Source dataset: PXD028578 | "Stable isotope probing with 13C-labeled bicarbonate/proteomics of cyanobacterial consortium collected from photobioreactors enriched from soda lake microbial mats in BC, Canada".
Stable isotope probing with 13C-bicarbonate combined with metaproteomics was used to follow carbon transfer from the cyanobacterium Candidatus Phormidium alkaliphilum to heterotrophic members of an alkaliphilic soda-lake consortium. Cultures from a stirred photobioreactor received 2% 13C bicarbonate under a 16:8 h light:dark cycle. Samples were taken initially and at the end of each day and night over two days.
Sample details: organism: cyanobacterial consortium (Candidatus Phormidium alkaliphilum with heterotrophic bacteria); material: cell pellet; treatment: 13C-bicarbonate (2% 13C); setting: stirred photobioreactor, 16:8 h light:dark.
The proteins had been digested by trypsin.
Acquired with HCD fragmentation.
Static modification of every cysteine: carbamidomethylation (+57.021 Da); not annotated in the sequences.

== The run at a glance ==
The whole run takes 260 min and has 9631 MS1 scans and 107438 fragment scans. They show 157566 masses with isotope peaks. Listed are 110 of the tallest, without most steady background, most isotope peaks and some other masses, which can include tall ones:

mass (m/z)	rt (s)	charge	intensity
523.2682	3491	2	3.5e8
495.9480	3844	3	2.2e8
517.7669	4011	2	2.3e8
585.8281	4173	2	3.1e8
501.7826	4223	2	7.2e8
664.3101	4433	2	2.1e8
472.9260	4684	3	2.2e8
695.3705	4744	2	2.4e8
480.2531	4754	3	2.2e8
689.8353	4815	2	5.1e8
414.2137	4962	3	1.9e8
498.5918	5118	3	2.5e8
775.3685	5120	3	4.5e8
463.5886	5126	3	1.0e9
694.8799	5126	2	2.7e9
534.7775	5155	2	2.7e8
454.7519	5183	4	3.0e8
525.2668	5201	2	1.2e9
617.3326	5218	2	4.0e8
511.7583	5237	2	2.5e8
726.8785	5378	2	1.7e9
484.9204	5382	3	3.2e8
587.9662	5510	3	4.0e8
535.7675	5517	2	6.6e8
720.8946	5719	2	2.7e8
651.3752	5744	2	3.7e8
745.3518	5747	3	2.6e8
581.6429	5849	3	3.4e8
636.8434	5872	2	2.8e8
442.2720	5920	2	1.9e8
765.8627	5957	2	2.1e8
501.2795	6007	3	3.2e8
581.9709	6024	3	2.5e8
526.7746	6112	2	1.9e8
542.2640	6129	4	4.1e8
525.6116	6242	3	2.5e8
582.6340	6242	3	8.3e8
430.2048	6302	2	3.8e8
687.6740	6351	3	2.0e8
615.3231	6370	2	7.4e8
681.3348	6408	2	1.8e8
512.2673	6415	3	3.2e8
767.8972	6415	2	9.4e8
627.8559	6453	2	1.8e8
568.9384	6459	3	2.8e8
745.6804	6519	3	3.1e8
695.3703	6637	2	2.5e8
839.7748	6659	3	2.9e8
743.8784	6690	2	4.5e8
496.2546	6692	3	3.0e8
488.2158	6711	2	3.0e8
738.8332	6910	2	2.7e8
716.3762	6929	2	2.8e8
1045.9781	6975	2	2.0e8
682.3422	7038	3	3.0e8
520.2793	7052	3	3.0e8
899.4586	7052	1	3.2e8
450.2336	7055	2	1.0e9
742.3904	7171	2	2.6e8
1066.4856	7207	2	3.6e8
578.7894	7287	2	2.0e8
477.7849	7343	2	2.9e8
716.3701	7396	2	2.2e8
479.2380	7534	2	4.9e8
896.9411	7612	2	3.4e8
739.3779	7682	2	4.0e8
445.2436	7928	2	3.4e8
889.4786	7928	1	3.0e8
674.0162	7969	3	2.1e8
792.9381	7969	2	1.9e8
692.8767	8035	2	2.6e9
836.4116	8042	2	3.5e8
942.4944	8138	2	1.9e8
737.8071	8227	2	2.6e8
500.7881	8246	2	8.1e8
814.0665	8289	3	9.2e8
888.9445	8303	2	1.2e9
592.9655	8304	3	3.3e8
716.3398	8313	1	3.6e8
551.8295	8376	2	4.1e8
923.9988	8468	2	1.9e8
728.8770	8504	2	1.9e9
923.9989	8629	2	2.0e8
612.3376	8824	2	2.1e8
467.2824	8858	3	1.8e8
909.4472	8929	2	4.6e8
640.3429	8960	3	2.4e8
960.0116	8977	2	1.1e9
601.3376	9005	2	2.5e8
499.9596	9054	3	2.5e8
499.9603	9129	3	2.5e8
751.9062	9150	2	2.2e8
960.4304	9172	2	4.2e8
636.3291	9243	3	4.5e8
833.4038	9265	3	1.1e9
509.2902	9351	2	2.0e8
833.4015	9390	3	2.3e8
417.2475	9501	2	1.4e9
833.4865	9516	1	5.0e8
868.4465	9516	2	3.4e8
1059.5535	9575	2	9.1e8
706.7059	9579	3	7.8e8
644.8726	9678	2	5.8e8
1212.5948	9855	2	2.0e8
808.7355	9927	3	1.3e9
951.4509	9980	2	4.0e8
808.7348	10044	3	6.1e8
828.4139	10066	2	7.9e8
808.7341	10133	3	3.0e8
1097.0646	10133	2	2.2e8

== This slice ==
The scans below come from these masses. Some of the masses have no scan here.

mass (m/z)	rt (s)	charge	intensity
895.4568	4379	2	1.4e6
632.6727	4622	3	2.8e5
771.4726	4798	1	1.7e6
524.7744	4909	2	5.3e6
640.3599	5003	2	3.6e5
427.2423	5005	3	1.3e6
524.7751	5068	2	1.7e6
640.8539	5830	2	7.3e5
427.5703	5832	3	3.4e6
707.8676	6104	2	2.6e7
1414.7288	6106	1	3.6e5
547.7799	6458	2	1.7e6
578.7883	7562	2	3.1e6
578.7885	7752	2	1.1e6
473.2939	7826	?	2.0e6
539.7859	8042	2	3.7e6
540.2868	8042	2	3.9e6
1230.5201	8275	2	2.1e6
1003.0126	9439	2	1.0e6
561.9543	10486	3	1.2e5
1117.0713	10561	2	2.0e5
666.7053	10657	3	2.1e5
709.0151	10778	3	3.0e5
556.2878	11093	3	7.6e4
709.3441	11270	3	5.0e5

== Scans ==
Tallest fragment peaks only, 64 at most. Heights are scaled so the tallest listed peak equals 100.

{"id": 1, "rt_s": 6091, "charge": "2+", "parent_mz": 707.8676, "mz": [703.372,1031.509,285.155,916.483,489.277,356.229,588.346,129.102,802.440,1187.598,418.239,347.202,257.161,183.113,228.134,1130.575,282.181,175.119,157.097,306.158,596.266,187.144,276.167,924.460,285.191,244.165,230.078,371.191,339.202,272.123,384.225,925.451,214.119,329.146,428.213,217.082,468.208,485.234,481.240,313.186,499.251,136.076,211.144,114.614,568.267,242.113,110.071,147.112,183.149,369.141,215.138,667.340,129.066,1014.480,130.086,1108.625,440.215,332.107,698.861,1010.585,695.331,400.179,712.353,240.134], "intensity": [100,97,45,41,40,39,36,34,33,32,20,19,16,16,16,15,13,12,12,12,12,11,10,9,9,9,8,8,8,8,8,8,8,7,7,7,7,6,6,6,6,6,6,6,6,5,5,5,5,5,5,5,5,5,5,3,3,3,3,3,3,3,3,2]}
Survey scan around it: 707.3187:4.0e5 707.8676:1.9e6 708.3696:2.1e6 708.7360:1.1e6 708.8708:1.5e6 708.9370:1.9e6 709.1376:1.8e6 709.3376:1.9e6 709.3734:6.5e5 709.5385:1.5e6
Leading candidate: AGVGVDNVDVAAATR
Estimated confidence: very high
Labelled peaks: 175.12 = y1, 276.17 = y2, 347.20 = y3, 418.24 = y4, 489.28 = y5, 588.35 = y6, 703.37 = y7, 802.44 = y8, 916.48 = y9, 1031.51 = y10, 1130.58 = y11, 1187.60 = y12, 129.07 = b2, 228.13 = b3, 285.16 = b4, 384.23 = b5, 499.25 = b6, 1014.48 = y10-NH3, 481.24 = b6-H2O, 596.27 = b7-NH3, 695.33 = b8-NH3, 257.16 = a4, 356.23 = a5, 698.86 = precursor-H2O++, 129.10 = int GV-CO, 157.10 = int GV, 214.12 = int NV, 230.08 = int DN, 272.12 = int GVD, 313.19 = int GVGV, 329.15 = int VDN, 371.19 = int VGVD, 428.21 = int VDNV

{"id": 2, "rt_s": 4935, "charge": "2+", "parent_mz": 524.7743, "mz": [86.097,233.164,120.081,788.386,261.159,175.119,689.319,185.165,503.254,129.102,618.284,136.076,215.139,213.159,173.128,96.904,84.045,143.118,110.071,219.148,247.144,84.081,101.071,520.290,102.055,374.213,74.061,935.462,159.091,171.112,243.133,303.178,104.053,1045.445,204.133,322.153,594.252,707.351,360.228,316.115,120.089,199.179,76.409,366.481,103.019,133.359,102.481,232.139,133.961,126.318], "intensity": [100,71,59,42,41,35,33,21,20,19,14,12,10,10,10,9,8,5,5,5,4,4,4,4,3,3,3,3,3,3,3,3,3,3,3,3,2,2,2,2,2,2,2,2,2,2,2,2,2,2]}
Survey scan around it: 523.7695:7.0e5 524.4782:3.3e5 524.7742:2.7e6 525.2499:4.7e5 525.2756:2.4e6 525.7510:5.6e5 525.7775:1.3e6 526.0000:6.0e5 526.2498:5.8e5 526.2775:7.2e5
Leading candidate: LFVADEAQR
Estimated confidence: very high
Labelled peaks: 175.12 = y1, 303.18 = y2, 374.21 = y3, 503.25 = y4, 618.28 = y5, 689.32 = y6, 788.39 = y7, 935.46 = y8, 261.16 = b2, 360.23 = b3, 233.16 = a2, 143.12 = int VA-CO, 171.11 = int VA, 219.15 = int FV-CO, 247.14 = int FV, 316.12 = int ADE, 84.05 = imm. E-H2O, 86.10 = imm. L/I, 101.07 = imm. Q, 102.06 = imm. E, 120.08 = imm. F

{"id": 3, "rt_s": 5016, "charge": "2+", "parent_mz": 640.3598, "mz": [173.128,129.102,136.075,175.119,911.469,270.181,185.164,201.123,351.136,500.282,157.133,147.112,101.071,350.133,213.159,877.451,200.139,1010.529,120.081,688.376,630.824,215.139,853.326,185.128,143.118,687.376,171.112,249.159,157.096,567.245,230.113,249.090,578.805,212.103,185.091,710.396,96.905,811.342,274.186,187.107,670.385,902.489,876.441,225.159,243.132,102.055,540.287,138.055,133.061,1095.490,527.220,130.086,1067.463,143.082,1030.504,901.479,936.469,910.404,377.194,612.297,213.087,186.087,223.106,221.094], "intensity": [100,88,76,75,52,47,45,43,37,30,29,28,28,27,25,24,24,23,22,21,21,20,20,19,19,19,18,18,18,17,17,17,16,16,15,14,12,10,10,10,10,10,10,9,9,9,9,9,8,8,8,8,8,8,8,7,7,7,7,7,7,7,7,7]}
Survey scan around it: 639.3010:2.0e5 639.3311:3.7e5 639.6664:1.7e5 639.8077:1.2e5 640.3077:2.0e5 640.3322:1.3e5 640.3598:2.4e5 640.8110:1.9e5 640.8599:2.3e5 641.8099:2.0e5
Leading candidate: GVIVSNGIIHDR
Estimated confidence: very high
Labelled peaks: 175.12 = y1, 540.29 = y4, 710.40 = y6, 911.47 = y8, 1010.53 = y9, 157.10 = b2, 270.18 = b3, 129.10 = a2

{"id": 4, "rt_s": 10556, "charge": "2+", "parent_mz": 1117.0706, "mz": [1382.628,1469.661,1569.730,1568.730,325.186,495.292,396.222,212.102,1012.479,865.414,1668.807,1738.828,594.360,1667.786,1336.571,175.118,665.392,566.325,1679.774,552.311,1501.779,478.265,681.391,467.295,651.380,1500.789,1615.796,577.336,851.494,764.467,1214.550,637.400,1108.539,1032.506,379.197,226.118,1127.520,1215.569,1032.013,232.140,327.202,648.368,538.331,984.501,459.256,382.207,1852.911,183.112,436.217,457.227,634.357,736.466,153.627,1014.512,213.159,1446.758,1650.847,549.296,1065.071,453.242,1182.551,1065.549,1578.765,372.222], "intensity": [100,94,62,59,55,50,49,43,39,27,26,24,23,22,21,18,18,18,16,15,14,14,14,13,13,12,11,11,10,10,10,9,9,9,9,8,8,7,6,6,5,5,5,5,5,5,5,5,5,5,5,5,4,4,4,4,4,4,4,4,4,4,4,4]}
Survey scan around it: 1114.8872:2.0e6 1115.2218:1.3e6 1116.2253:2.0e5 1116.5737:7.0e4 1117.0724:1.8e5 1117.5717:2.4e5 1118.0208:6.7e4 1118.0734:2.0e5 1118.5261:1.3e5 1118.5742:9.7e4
Leading candidate: AVPNLAVVSPASDFPGYASSAGR
Estimated confidence: very high
Labelled peaks: 175.12 = y1, 232.14 = y2, 865.41 = y9, 1012.48 = y10, 1127.52 = y11, 1214.55 = y12, 1382.63 = y14, 1469.66 = y15, 1568.73 = y16, 1667.79 = y17, 1738.83 = y18, 1032.01 = y21++, 382.21 = b4, 495.29 = b5, 566.33 = b6, 665.39 = b7, 764.47 = b8, 851.49 = b9, 478.27 = b5-NH3, 549.30 = b6-NH3, 648.37 = b7-NH3, 1668.81 = b17-NH3, 467.30 = a5, 538.33 = a6, 637.40 = a7, 736.47 = a8, 1108.54 = precursor-NH3++, 212.10 = int PN, 325.19 = int PNL, 396.22 = int PNLA, 594.36 = int PNLAVV, 1032.51 = y21++ M+1, 1569.73 = y16 M+1

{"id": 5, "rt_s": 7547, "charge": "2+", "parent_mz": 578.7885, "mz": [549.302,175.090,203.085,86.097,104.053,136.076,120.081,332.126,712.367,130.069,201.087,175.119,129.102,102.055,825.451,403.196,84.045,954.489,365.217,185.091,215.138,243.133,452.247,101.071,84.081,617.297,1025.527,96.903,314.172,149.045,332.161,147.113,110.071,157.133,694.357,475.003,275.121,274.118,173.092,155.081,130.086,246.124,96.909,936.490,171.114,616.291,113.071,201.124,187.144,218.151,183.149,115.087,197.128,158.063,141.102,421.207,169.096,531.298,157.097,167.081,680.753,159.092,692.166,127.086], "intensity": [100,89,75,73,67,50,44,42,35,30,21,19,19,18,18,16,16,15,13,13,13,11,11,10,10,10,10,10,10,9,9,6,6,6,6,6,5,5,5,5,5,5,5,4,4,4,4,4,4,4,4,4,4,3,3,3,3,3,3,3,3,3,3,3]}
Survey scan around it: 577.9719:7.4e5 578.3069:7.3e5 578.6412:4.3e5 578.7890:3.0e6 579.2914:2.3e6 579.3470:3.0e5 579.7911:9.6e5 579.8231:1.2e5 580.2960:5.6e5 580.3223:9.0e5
Leading candidate: MAELYPSFAK
Estimated confidence: very high
Labelled peaks: 147.11 = y1, 218.15 = y2, 365.22 = y3, 452.25 = y4, 549.30 = y5, 712.37 = y6, 825.45 = y7, 954.49 = y8, 1025.53 = y9, 203.09 = b2, 332.13 = b3, 129.10 = y1-H2O, 130.09 = y1-NH3, 201.12 = y2-NH3, 531.30 = y5-H2O, 694.36 = y6-H2O, 936.49 = y8-H2O, 175.09 = a2, 157.10 = int PS-CO, 167.08 = int PS-H2O, 173.09 = int AE-CO, 185.09 = int PS, 201.09 = int AE, 215.14 = int EL-CO, 243.13 = int EL, 314.17 = int AEL, 332.16 = int PSF, 403.20 = int PSFA, 84.05 = imm. E-H2O, 84.08 = imm. K-NH3, 86.10 = imm. L/I, 102.06 = imm. E, 104.05 = imm. M, 120.08 = imm. F, 136.08 = imm. Y

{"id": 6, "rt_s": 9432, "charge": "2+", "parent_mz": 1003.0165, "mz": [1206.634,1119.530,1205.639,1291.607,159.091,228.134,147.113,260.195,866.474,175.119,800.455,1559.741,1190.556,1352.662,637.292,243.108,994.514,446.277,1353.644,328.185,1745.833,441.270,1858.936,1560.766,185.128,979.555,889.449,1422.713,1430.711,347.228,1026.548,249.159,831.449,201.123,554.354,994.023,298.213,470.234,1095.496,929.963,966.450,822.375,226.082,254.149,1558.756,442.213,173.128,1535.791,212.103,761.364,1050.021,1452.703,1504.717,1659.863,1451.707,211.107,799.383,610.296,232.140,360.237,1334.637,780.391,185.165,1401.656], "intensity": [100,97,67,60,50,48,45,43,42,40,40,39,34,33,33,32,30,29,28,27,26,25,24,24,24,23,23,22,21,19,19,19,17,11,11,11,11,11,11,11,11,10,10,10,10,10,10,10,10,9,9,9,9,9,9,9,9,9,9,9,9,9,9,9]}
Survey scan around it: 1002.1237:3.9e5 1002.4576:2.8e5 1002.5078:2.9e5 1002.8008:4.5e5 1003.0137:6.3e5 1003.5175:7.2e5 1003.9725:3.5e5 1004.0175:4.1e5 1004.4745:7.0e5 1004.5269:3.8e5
Leading candidate: no confident match

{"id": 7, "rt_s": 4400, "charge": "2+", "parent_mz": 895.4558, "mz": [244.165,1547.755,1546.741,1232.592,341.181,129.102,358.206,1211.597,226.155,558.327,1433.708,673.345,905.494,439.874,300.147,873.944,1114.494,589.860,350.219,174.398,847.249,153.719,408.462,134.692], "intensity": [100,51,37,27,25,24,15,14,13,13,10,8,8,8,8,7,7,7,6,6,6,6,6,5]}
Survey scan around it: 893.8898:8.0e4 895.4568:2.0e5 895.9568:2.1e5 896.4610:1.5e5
Leading candidate: VSGTVYQR(+14.02)PDDSLNPK
Estimated confidence: very low
Competing matches: VSGTVYQRPD(+14.02)DSLNPK, very low
Labelled peaks (top candidate): 244.17 = y2, 358.21 = y3, 558.33 = y5, 673.35 = y6, 905.49 = b8, 1232.59 = b11, 1546.74 = b14, 129.10 = y1-H2O, 226.16 = y2-H2O, 341.18 = y3-NH3, 1547.76 = b14 M+1

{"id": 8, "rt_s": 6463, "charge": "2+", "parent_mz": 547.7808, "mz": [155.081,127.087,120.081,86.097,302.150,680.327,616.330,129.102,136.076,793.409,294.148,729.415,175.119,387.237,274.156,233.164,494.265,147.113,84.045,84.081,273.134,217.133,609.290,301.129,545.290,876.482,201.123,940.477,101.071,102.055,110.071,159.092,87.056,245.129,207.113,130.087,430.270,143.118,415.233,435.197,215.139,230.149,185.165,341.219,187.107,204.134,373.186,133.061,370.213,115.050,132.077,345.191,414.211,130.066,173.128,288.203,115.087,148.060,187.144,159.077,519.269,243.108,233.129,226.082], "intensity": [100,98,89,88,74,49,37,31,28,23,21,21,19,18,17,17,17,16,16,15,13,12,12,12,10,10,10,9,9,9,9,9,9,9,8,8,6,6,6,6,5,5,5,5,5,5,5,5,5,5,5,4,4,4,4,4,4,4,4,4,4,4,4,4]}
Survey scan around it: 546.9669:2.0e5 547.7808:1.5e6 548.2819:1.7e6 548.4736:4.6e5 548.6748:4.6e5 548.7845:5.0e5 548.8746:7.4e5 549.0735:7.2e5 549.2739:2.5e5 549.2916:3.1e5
Leading candidate: GPFIADSLM(+15.99)K
Estimated confidence: very high
Labelled peaks: 147.11 = y1, 294.15 = y2, 494.27 = y4, 609.29 = y5, 680.33 = y6, 793.41 = y7, 940.48 = y8, 519.27 = y9++, 155.08 = b2, 302.15 = b3, 415.23 = b4, 129.10 = y1-H2O, 130.09 = y1-NH3, 230.15 = y2-CH4SO, 545.29 = y5-CH4SO, 616.33 = y6-CH4SO, 729.42 = y7-CH4SO, 876.48 = y8-CH4SO, 127.09 = a2, 274.16 = a3, 387.24 = a4, 173.13 = int SL-CO, 201.12 = int SL, 217.13 = int PF-CO, 245.13 = int PF, 84.08 = imm. K-NH3, 86.10 = imm. L/I, 120.08 = imm. F

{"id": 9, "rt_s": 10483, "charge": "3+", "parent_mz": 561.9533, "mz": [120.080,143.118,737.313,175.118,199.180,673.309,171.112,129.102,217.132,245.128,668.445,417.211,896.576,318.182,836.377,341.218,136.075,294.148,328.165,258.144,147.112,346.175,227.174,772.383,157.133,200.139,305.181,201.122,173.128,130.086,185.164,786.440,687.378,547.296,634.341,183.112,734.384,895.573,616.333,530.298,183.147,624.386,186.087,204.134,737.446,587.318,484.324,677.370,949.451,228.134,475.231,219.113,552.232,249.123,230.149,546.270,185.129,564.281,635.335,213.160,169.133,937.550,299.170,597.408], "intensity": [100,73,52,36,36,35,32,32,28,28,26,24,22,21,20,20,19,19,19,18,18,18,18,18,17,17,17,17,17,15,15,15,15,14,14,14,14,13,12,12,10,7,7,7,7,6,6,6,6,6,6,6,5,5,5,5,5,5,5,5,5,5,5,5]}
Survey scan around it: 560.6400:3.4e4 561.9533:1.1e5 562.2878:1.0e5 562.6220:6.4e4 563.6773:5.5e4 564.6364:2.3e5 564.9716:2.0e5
Leading candidate: AVFPFTAIVGQEEM(+15.99)K picked at isotope +1
Estimated confidence: very high
Labelled peaks: 147.11 = y1, 294.15 = y2, 552.23 = y4, 737.31 = y6, 836.38 = y7, 949.45 = y8, 475.23 = y8++, 171.11 = b2, 318.18 = b3, 734.38 = b7, 129.10 = y1-H2O, 130.09 = y1-NH3, 230.15 = y2-CH4SO, 673.31 = y6-CH4SO, 772.38 = y7-CH4SO, 143.12 = a2, 328.17 = int PFT-H2O, 341.22 = int AIVG, 346.18 = int PFT, 417.21 = int PFTA, 530.30 = int PFTAI, 120.08 = imm. F

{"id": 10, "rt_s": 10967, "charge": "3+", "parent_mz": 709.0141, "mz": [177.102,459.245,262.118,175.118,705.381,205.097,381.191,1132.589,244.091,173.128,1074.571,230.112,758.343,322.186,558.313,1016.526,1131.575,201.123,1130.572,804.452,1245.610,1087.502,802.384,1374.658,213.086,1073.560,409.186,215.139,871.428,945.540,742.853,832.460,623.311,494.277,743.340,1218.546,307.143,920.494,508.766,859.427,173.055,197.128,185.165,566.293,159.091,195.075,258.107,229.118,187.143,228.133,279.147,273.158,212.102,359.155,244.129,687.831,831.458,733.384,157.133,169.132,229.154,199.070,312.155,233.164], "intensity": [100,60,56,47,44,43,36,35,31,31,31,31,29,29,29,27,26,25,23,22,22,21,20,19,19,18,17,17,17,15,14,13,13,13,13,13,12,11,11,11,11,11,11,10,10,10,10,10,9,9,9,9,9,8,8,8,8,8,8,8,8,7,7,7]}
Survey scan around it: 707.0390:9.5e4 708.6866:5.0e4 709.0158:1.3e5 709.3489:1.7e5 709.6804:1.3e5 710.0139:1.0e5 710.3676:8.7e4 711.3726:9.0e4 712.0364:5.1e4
Leading candidate: GFGFITQEN(+0.98)GGPDVFVHFR
Estimated confidence: very high
Labelled peaks: 175.12 = y1, 322.19 = y2, 459.25 = y3, 558.31 = y4, 705.38 = y5, 804.45 = y6, 1016.53 = y8, 508.77 = y8++, 1073.56 = y9, 1130.57 = y10, 1245.61 = y11, 687.83 = y12++, 802.38 = y14++, 205.10 = b2, 262.12 = b3, 409.19 = b4, 623.31 = b6, 742.85 = y13-H2O++, 743.34 = y13-NH3++, 177.10 = a2, 381.19 = a4, 173.06 = int N(+0.98)G, 187.14 = int IT-CO, 197.13 = int IT-H2O, 212.10 = int GGP, 213.09 = int PD, 215.14 = int IT, 230.11 = int TQ, 258.11 = int QE, 312.16 = int PDV, 359.16 = int TQE, 1131.58 = y10 M+1

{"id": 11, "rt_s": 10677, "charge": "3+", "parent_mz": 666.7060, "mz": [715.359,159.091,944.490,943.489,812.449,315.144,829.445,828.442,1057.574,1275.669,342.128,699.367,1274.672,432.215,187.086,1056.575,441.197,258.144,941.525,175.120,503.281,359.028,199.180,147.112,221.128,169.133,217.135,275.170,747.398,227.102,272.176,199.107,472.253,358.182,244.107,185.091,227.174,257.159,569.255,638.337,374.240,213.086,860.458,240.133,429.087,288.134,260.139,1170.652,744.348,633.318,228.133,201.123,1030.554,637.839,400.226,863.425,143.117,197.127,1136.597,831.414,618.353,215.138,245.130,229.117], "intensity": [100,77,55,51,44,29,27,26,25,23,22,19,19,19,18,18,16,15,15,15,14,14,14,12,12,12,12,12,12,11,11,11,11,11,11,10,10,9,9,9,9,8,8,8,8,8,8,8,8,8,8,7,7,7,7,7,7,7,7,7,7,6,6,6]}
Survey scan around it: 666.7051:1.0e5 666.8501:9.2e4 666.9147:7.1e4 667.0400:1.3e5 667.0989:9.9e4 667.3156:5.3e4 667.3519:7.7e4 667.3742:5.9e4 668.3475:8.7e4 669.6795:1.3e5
Leading candidate: unidentified

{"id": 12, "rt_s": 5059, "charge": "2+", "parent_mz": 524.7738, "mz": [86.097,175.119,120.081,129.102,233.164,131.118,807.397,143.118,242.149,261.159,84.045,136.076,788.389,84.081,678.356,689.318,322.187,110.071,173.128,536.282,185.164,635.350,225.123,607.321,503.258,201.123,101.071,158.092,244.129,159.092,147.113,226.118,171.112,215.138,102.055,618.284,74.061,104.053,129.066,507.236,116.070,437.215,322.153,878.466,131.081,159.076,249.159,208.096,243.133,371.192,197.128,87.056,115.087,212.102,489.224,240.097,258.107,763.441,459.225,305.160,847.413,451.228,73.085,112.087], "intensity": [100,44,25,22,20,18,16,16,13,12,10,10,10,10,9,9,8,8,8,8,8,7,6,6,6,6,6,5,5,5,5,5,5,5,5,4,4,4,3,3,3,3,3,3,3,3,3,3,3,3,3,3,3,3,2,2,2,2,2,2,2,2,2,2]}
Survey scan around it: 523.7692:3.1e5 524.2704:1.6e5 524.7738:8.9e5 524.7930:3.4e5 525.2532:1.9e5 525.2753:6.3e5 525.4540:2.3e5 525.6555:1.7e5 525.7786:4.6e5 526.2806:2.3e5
The same precursor as scan 2, but 2 min later. Shared peaks include that scan's b2, y1, y4, y5, y6 and y7.
Leading candidate: LFVADEAQR
Estimated confidence: very high
Labelled peaks: 175.12 = y1, 503.26 = y4, 618.28 = y5, 689.32 = y6, 788.39 = y7, 261.16 = b2, 158.09 = y1-NH3, 459.23 = y8-H2O++, 233.16 = a2, 143.12 = int VA-CO, 171.11 = int VA, 84.05 = imm. E-H2O, 86.10 = imm. L/I, 101.07 = imm. Q, 102.06 = imm. E, 112.09 = imm. R-NH3, 120.08 = imm. F

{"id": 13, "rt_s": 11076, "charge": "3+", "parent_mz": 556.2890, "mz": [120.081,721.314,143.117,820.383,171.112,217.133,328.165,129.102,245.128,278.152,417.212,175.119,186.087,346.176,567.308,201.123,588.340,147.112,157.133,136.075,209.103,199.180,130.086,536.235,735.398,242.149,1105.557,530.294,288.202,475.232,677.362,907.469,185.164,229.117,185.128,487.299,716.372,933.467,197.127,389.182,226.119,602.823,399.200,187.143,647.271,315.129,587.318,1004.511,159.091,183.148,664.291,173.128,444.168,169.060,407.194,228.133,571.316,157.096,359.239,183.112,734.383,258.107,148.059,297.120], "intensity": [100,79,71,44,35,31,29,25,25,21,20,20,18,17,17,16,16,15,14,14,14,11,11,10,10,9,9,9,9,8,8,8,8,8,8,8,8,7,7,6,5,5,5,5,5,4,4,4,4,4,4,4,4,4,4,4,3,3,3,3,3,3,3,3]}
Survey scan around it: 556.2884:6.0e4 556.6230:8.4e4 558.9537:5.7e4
Leading candidate: AVFPFTAIVGQEEMK
Estimated confidence: very high
Labelled peaks: 147.11 = y1, 278.15 = y2, 407.19 = y3, 536.24 = y4, 664.29 = y5, 721.31 = y6, 820.38 = y7, 933.47 = y8, 1004.51 = y9, 1105.56 = y10, 171.11 = b2, 734.38 = b7, 129.10 = y1-H2O, 130.09 = y1-NH3, 389.18 = y3-H2O, 647.27 = y5-NH3, 716.37 = b7-H2O, 143.12 = a2, 157.10 = int VG, 157.13 = int AI-CO, 185.13 = int AI, 186.09 = int GQ, 217.13 = int FP-CO, 245.13 = int FP, 258.11 = int QE, 297.12 = int GQE-H2O, 315.13 = int GQE, 328.17 = int PFT-H2O, 346.18 = int PFT, 417.21 = int PFTA, 444.17 = int GQEE, 530.29 = int PFTAI, 120.08 = imm. F

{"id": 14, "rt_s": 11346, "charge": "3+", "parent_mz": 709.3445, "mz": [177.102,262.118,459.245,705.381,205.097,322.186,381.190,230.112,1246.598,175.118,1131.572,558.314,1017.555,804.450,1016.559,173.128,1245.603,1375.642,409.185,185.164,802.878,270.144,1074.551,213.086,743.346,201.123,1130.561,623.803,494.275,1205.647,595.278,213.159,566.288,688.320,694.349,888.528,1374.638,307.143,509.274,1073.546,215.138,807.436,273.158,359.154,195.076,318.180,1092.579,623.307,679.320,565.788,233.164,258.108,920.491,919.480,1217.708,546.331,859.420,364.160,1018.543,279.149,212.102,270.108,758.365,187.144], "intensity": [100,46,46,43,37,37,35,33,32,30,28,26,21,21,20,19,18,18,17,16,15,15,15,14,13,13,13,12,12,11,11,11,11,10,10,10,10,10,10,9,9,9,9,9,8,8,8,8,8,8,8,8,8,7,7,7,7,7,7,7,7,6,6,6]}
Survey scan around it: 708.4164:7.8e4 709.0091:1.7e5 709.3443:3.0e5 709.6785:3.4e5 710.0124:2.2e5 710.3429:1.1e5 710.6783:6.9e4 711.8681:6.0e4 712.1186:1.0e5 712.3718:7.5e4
Leading candidate: GFGFITQEN(+0.98)GGPDVFVHFR picked at isotope +1
Estimated confidence: high
Labelled peaks: 175.12 = y1, 322.19 = y2, 459.25 = y3, 558.31 = y4, 705.38 = y5, 804.45 = y6, 919.48 = y7, 1073.55 = y9, 1130.56 = y10, 565.79 = y10++, 1245.60 = y11, 1374.64 = y12, 205.10 = b2, 262.12 = b3, 409.19 = b4, 177.10 = a2, 381.19 = a4, 187.14 = int IT-CO, 212.10 = int GGP, 213.09 = int PD, 215.14 = int IT, 230.11 = int TQ, 258.11 = int QE, 270.11 = int GPD, 318.18 = int GFI, 359.15 = int TQE, 566.29 = y10++ M+1, 920.49 = y7 M+1, 1074.55 = y9 M+1, 1131.57 = y10 M+1, 1246.60 = y11 M+1, 1375.64 = y12 M+1

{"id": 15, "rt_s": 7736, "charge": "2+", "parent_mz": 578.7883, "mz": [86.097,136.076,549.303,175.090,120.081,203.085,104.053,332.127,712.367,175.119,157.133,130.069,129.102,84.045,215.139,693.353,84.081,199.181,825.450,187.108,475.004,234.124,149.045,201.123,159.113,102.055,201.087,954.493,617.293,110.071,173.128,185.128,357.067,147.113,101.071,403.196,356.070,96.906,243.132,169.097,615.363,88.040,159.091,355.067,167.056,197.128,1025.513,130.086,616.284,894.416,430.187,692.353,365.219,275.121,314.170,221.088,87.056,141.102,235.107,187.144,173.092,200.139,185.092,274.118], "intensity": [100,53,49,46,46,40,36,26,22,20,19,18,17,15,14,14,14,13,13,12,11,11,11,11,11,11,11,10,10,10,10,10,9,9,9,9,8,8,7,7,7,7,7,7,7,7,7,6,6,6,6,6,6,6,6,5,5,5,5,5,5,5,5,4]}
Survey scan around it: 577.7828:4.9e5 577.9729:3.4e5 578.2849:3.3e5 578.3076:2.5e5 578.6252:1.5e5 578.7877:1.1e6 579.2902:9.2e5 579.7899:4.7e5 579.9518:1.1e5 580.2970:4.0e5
Same precursor as scan 5, but 3 min later. Shared peaks include scan 5's b2, b3, y1, y3, y5, y6, y7 and y8.
Leading candidate: MAELYPSFAK
Estimated confidence: very high
Labelled peaks: 147.11 = y1, 365.22 = y3, 549.30 = y5, 712.37 = y6, 825.45 = y7, 954.49 = y8, 203.09 = b2, 332.13 = b3, 129.10 = y1-H2O, 130.09 = y1-NH3, 200.14 = y2-H2O, 201.12 = y2-NH3, 175.09 = a2, 173.09 = int AE-CO, 185.09 = int PS, 201.09 = int AE, 215.14 = int EL-CO, 235.11 = int SF, 243.13 = int EL, 314.17 = int AEL, 403.20 = int PSFA, 84.05 = imm. E-H2O, 84.08 = imm. K-NH3, 86.10 = imm. L/I, 102.06 = imm. E, 104.05 = imm. M, 120.08 = imm. F, 136.08 = imm. Y

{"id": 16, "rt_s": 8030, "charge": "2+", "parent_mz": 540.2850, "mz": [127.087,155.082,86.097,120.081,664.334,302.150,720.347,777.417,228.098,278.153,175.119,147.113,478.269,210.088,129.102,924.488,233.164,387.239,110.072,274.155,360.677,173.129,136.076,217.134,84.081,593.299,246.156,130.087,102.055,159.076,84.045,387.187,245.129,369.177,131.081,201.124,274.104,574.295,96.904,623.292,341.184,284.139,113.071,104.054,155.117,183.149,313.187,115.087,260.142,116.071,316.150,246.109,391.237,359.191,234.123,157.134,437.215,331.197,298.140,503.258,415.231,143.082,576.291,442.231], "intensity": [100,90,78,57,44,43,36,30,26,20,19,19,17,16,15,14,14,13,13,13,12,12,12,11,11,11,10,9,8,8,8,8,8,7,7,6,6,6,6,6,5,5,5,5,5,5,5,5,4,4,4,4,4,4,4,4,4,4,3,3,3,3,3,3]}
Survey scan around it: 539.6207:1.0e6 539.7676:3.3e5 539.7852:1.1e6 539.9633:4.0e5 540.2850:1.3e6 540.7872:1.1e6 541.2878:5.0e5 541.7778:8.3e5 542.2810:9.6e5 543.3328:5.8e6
Leading candidate: GPFIADSLMK picked at isotope +1
Estimated confidence: very high
Labelled peaks: 147.11 = y1, 278.15 = y2, 391.24 = y3, 478.27 = y4, 593.30 = y5, 664.33 = y6, 777.42 = y7, 924.49 = y8, 155.08 = b2, 302.15 = b3, 415.23 = b4, 129.10 = y1-H2O, 130.09 = y1-NH3, 260.14 = y2-H2O, 284.14 = b3-H2O, 127.09 = a2, 274.16 = a3, 387.24 = a4, 173.13 = int SL-CO, 201.12 = int SL, 217.13 = int PF-CO, 245.13 = int PF, 274.10 = int ADS, 298.14 = int DSL-H2O, 316.15 = int DSL, 387.19 = int IADS, 84.08 = imm. K-NH3, 86.10 = imm. L/I, 104.05 = imm. M, 120.08 = imm. F

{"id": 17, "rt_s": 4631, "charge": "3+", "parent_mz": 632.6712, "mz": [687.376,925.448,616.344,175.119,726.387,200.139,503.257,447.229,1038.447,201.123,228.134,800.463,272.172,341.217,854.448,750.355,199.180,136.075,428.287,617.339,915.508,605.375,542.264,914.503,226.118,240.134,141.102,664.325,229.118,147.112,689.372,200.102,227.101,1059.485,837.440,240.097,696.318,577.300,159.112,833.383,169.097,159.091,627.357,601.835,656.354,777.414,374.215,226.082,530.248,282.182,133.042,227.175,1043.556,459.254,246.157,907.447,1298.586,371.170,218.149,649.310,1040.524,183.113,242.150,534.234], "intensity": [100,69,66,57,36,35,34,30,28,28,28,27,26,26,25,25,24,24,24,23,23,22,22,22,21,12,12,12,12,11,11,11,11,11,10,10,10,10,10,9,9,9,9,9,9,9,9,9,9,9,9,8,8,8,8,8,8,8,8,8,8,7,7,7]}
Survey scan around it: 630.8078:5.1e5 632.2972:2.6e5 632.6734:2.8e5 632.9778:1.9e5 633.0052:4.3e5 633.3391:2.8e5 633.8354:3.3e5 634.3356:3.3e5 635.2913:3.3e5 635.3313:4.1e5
Leading candidate: QREQLAQQNLALEQAR
Estimated confidence: very high
Labelled peaks: 175.12 = y1, 246.16 = y2, 374.22 = y3, 503.26 = y4, 616.34 = y5, 687.38 = y6, 800.46 = y7, 914.50 = y8, 542.26 = b4, 726.39 = b6, 854.45 = b7, 577.30 = y10-NH3++, 371.17 = int QQN, 915.51 = y8 M+1

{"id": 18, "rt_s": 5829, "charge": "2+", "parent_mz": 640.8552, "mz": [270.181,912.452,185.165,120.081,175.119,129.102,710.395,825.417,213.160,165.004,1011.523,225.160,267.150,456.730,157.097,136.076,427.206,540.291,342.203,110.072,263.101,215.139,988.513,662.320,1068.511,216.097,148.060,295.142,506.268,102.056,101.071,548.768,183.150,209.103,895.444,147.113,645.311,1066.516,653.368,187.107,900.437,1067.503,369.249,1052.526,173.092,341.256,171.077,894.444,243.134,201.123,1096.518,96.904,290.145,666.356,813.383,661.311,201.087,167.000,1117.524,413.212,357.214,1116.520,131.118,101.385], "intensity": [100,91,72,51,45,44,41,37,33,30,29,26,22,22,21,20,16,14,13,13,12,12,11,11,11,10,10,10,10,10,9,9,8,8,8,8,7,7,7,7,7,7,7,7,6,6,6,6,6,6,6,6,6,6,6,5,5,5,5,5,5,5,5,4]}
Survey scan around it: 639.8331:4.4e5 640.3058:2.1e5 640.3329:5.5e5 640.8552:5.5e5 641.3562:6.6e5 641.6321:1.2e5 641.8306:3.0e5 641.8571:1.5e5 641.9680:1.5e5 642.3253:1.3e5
Against scan 3, the neutral mass is about 0.99 Da heavier. Recurring here: scan 3's b2, b3, y1, y4 and y6. Moved by the same mass: that scan's y8 to 912.45, y9 to 1011.52.
Leading candidate: GVIVSN(+0.98)GIIHDR
Estimated confidence: very high
Labelled peaks: 175.12 = y1, 290.15 = y2, 427.21 = y3, 540.29 = y4, 653.37 = y5, 710.40 = y6, 825.42 = y7, 413.21 = y7++, 912.45 = y8, 456.73 = y8++, 1011.52 = y9, 506.27 = y9++, 157.10 = b2, 270.18 = b3, 369.25 = b4, 894.44 = y8-H2O, 129.10 = a2, 341.26 = a4, 185.17 = int VI-CO, 187.11 = int VS, 213.16 = int VI, 110.07 = imm. H

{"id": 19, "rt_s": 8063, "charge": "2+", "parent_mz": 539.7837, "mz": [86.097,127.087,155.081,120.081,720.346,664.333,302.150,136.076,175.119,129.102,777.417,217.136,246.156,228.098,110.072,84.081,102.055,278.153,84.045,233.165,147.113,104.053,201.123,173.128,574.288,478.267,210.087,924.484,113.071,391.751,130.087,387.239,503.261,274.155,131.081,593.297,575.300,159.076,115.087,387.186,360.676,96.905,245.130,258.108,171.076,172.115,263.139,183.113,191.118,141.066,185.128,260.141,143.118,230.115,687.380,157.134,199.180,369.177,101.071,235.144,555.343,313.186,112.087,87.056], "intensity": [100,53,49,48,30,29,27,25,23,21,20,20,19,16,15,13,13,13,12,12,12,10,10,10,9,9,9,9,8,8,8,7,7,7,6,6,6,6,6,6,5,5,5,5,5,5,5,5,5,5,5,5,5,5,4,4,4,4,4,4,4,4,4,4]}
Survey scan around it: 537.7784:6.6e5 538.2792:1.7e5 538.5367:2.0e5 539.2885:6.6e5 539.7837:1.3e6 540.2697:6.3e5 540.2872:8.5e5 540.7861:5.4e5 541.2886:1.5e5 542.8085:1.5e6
Relative to scan 8, this peptide measures about 15.99 Da lighter. Shared peaks include that scan's b2, b3 and y1. Shifted by that mass: that scan's y2 to 278.15, y4 to 478.27, y5 to 593.30, y6 to 664.33, y7 to 777.42.
Leading candidate: GPFIADSLMK
Estimated confidence: very high
Labelled peaks: 147.11 = y1, 278.15 = y2, 478.27 = y4, 593.30 = y5, 664.33 = y6, 777.42 = y7, 924.48 = y8, 155.08 = b2, 302.15 = b3, 129.10 = y1-H2O, 130.09 = y1-NH3, 260.14 = y2-H2O, 127.09 = a2, 274.16 = a3, 157.13 = int IA-CO, 173.13 = int SL-CO, 183.11 = int SL-H2O, 185.13 = int IA, 201.12 = int SL, 245.13 = int PF, 387.19 = int IADS, 84.08 = imm. K-NH3, 86.10 = imm. L/I, 104.05 = imm. M, 120.08 = imm. F

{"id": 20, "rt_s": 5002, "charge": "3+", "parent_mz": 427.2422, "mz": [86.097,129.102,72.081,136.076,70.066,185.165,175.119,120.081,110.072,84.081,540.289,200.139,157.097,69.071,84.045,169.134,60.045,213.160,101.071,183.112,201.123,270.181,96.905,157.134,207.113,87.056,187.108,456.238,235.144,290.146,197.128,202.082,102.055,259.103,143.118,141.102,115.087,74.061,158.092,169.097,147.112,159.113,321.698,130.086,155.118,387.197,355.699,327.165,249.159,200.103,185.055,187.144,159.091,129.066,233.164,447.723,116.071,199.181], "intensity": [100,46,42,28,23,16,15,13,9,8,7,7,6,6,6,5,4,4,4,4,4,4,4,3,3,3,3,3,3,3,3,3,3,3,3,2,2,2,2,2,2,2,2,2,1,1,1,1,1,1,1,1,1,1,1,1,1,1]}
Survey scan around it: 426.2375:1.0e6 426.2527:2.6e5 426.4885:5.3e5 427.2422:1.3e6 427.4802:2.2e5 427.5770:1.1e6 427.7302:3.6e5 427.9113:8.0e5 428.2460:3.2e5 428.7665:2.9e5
The same neutral mass as scan 3, at another charge and at about the same time. The peaks in common include scan 3's b2, b3, y1 and y4.
Leading candidate: GVIVSNGIIHDR
Estimated confidence: very high
Labelled peaks: 175.12 = y1, 290.15 = y2, 540.29 = y4, 355.70 = y6++, 456.24 = y8++, 157.10 = b2, 270.18 = b3, 158.09 = y1-NH3, 447.72 = y8-NH3++, 129.10 = a2, 159.11 = int VS-CO, 169.10 = int VS-H2O, 185.17 = int VI-CO, 187.11 = int VS, 202.08 = int SN, 213.16 = int VI, 259.10 = int SNG, 60.05 = imm. S, 72.08 = imm. V, 86.10 = imm. L/I, 87.06 = imm. N, 110.07 = imm. H

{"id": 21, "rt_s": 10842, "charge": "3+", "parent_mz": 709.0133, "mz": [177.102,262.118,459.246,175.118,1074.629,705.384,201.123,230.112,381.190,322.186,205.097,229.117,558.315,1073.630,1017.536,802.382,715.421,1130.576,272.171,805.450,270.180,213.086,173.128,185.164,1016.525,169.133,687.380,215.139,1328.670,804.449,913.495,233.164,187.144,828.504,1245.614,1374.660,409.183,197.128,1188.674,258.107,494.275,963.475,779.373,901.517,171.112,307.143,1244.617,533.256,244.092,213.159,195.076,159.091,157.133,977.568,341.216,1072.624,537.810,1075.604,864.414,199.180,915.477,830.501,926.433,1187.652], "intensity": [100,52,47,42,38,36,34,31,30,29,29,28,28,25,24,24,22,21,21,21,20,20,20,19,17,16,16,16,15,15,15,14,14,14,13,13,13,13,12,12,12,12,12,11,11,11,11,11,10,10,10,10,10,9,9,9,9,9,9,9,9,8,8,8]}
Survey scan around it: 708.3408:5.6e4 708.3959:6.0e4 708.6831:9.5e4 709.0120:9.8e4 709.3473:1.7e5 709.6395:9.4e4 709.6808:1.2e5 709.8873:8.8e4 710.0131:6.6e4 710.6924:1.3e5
Same precursor as scan 10, but 2 min earlier. Shared peaks include that scan's y3, y4, y5, y6, y8, y10, y11 and y14++.
Leading candidate: GFGFITQEN(+0.98)GGPDVFVHFR
Estimated confidence: moderate
Competing matches: GFGFITQ(+0.98)ENGGPDVFVHFR, very low; GFGFITQENGGPDVFVHFR picked at isotope +1, very low
Labelled peaks (top candidate): 175.12 = y1, 322.19 = y2, 459.25 = y3, 558.32 = y4, 705.38 = y5, 804.45 = y6, 1016.53 = y8, 1130.58 = y10, 1245.61 = y11, 1374.66 = y12, 802.38 = y14++, 205.10 = b2, 262.12 = b3, 409.18 = b4, 177.10 = a2, 381.19 = a4

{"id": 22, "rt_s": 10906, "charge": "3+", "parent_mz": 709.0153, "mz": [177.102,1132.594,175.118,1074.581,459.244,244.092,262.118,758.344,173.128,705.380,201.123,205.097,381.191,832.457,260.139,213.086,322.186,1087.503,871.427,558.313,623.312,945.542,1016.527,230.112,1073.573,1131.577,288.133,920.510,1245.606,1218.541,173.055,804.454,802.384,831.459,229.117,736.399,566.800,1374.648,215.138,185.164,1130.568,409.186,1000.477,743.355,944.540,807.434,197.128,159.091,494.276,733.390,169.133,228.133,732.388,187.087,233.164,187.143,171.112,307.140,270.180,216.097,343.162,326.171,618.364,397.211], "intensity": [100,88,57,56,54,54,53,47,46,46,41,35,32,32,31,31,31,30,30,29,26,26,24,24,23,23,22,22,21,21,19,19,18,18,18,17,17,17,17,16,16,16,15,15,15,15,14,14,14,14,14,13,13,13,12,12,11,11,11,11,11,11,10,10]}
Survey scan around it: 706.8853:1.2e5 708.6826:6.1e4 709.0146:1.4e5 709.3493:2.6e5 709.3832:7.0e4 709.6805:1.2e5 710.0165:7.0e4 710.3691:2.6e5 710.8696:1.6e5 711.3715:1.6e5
The same precursor as scan 10. The peaks in common include scan 10's y3, y4, y5, y6, y8, y10, y11 and y14++.
Leading candidate: GFGFITQEN(+0.98)GGPDVFVHFR
Estimated confidence: high
Competing matches: GFGFITQENGGPDVFVHFR picked at isotope +1, very low
Labelled peaks (top candidate): 175.12 = y1, 322.19 = y2, 459.24 = y3, 558.31 = y4, 705.38 = y5, 804.45 = y6, 1016.53 = y8, 1130.57 = y10, 1245.61 = y11, 1374.65 = y12, 802.38 = y14++, 205.10 = b2, 262.12 = b3, 409.19 = b4, 623.31 = b6, 187.09 = b2-H2O, 177.10 = a2, 381.19 = a4, 1131.58 = y10 M+1

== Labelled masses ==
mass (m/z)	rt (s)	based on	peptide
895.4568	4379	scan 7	VSGTVYQR(+14.02)PDDSLNPK (only a guess)
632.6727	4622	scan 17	QREQLAQQNLALEQAR
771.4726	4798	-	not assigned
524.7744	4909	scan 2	LFVADEAQR
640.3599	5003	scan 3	GVIVSNGIIHDR
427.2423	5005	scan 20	GVIVSNGIIHDR
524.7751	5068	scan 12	LFVADEAQR
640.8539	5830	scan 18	GVIVSN(+0.98)GIIHDR
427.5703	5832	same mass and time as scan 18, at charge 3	GVIVSN(+0.98)GIIHDR
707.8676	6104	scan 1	AGVGVDNVDVAAATR
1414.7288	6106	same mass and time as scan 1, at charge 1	AGVGVDNVDVAAATR
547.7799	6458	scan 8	GPFIADSLM(+15.99)K
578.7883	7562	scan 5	MAELYPSFAK
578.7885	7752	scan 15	MAELYPSFAK
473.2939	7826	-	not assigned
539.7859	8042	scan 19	GPFIADSLMK
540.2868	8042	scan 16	GPFIADSLMK picked at isotope +1
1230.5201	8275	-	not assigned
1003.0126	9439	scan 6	not assigned
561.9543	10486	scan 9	AVFPFTAIVGQEEM(+15.99)K picked at isotope +1
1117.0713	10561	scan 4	AVPNLAVVSPASDFPGYASSAGR
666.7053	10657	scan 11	not assigned
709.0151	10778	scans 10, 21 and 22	GFGFITQEN(+0.98)GGPDVFVHFR
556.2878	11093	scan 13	AVFPFTAIVGQEEMK
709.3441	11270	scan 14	GFGFITQEN(+0.98)GGPDVFVHFR picked at isotope +1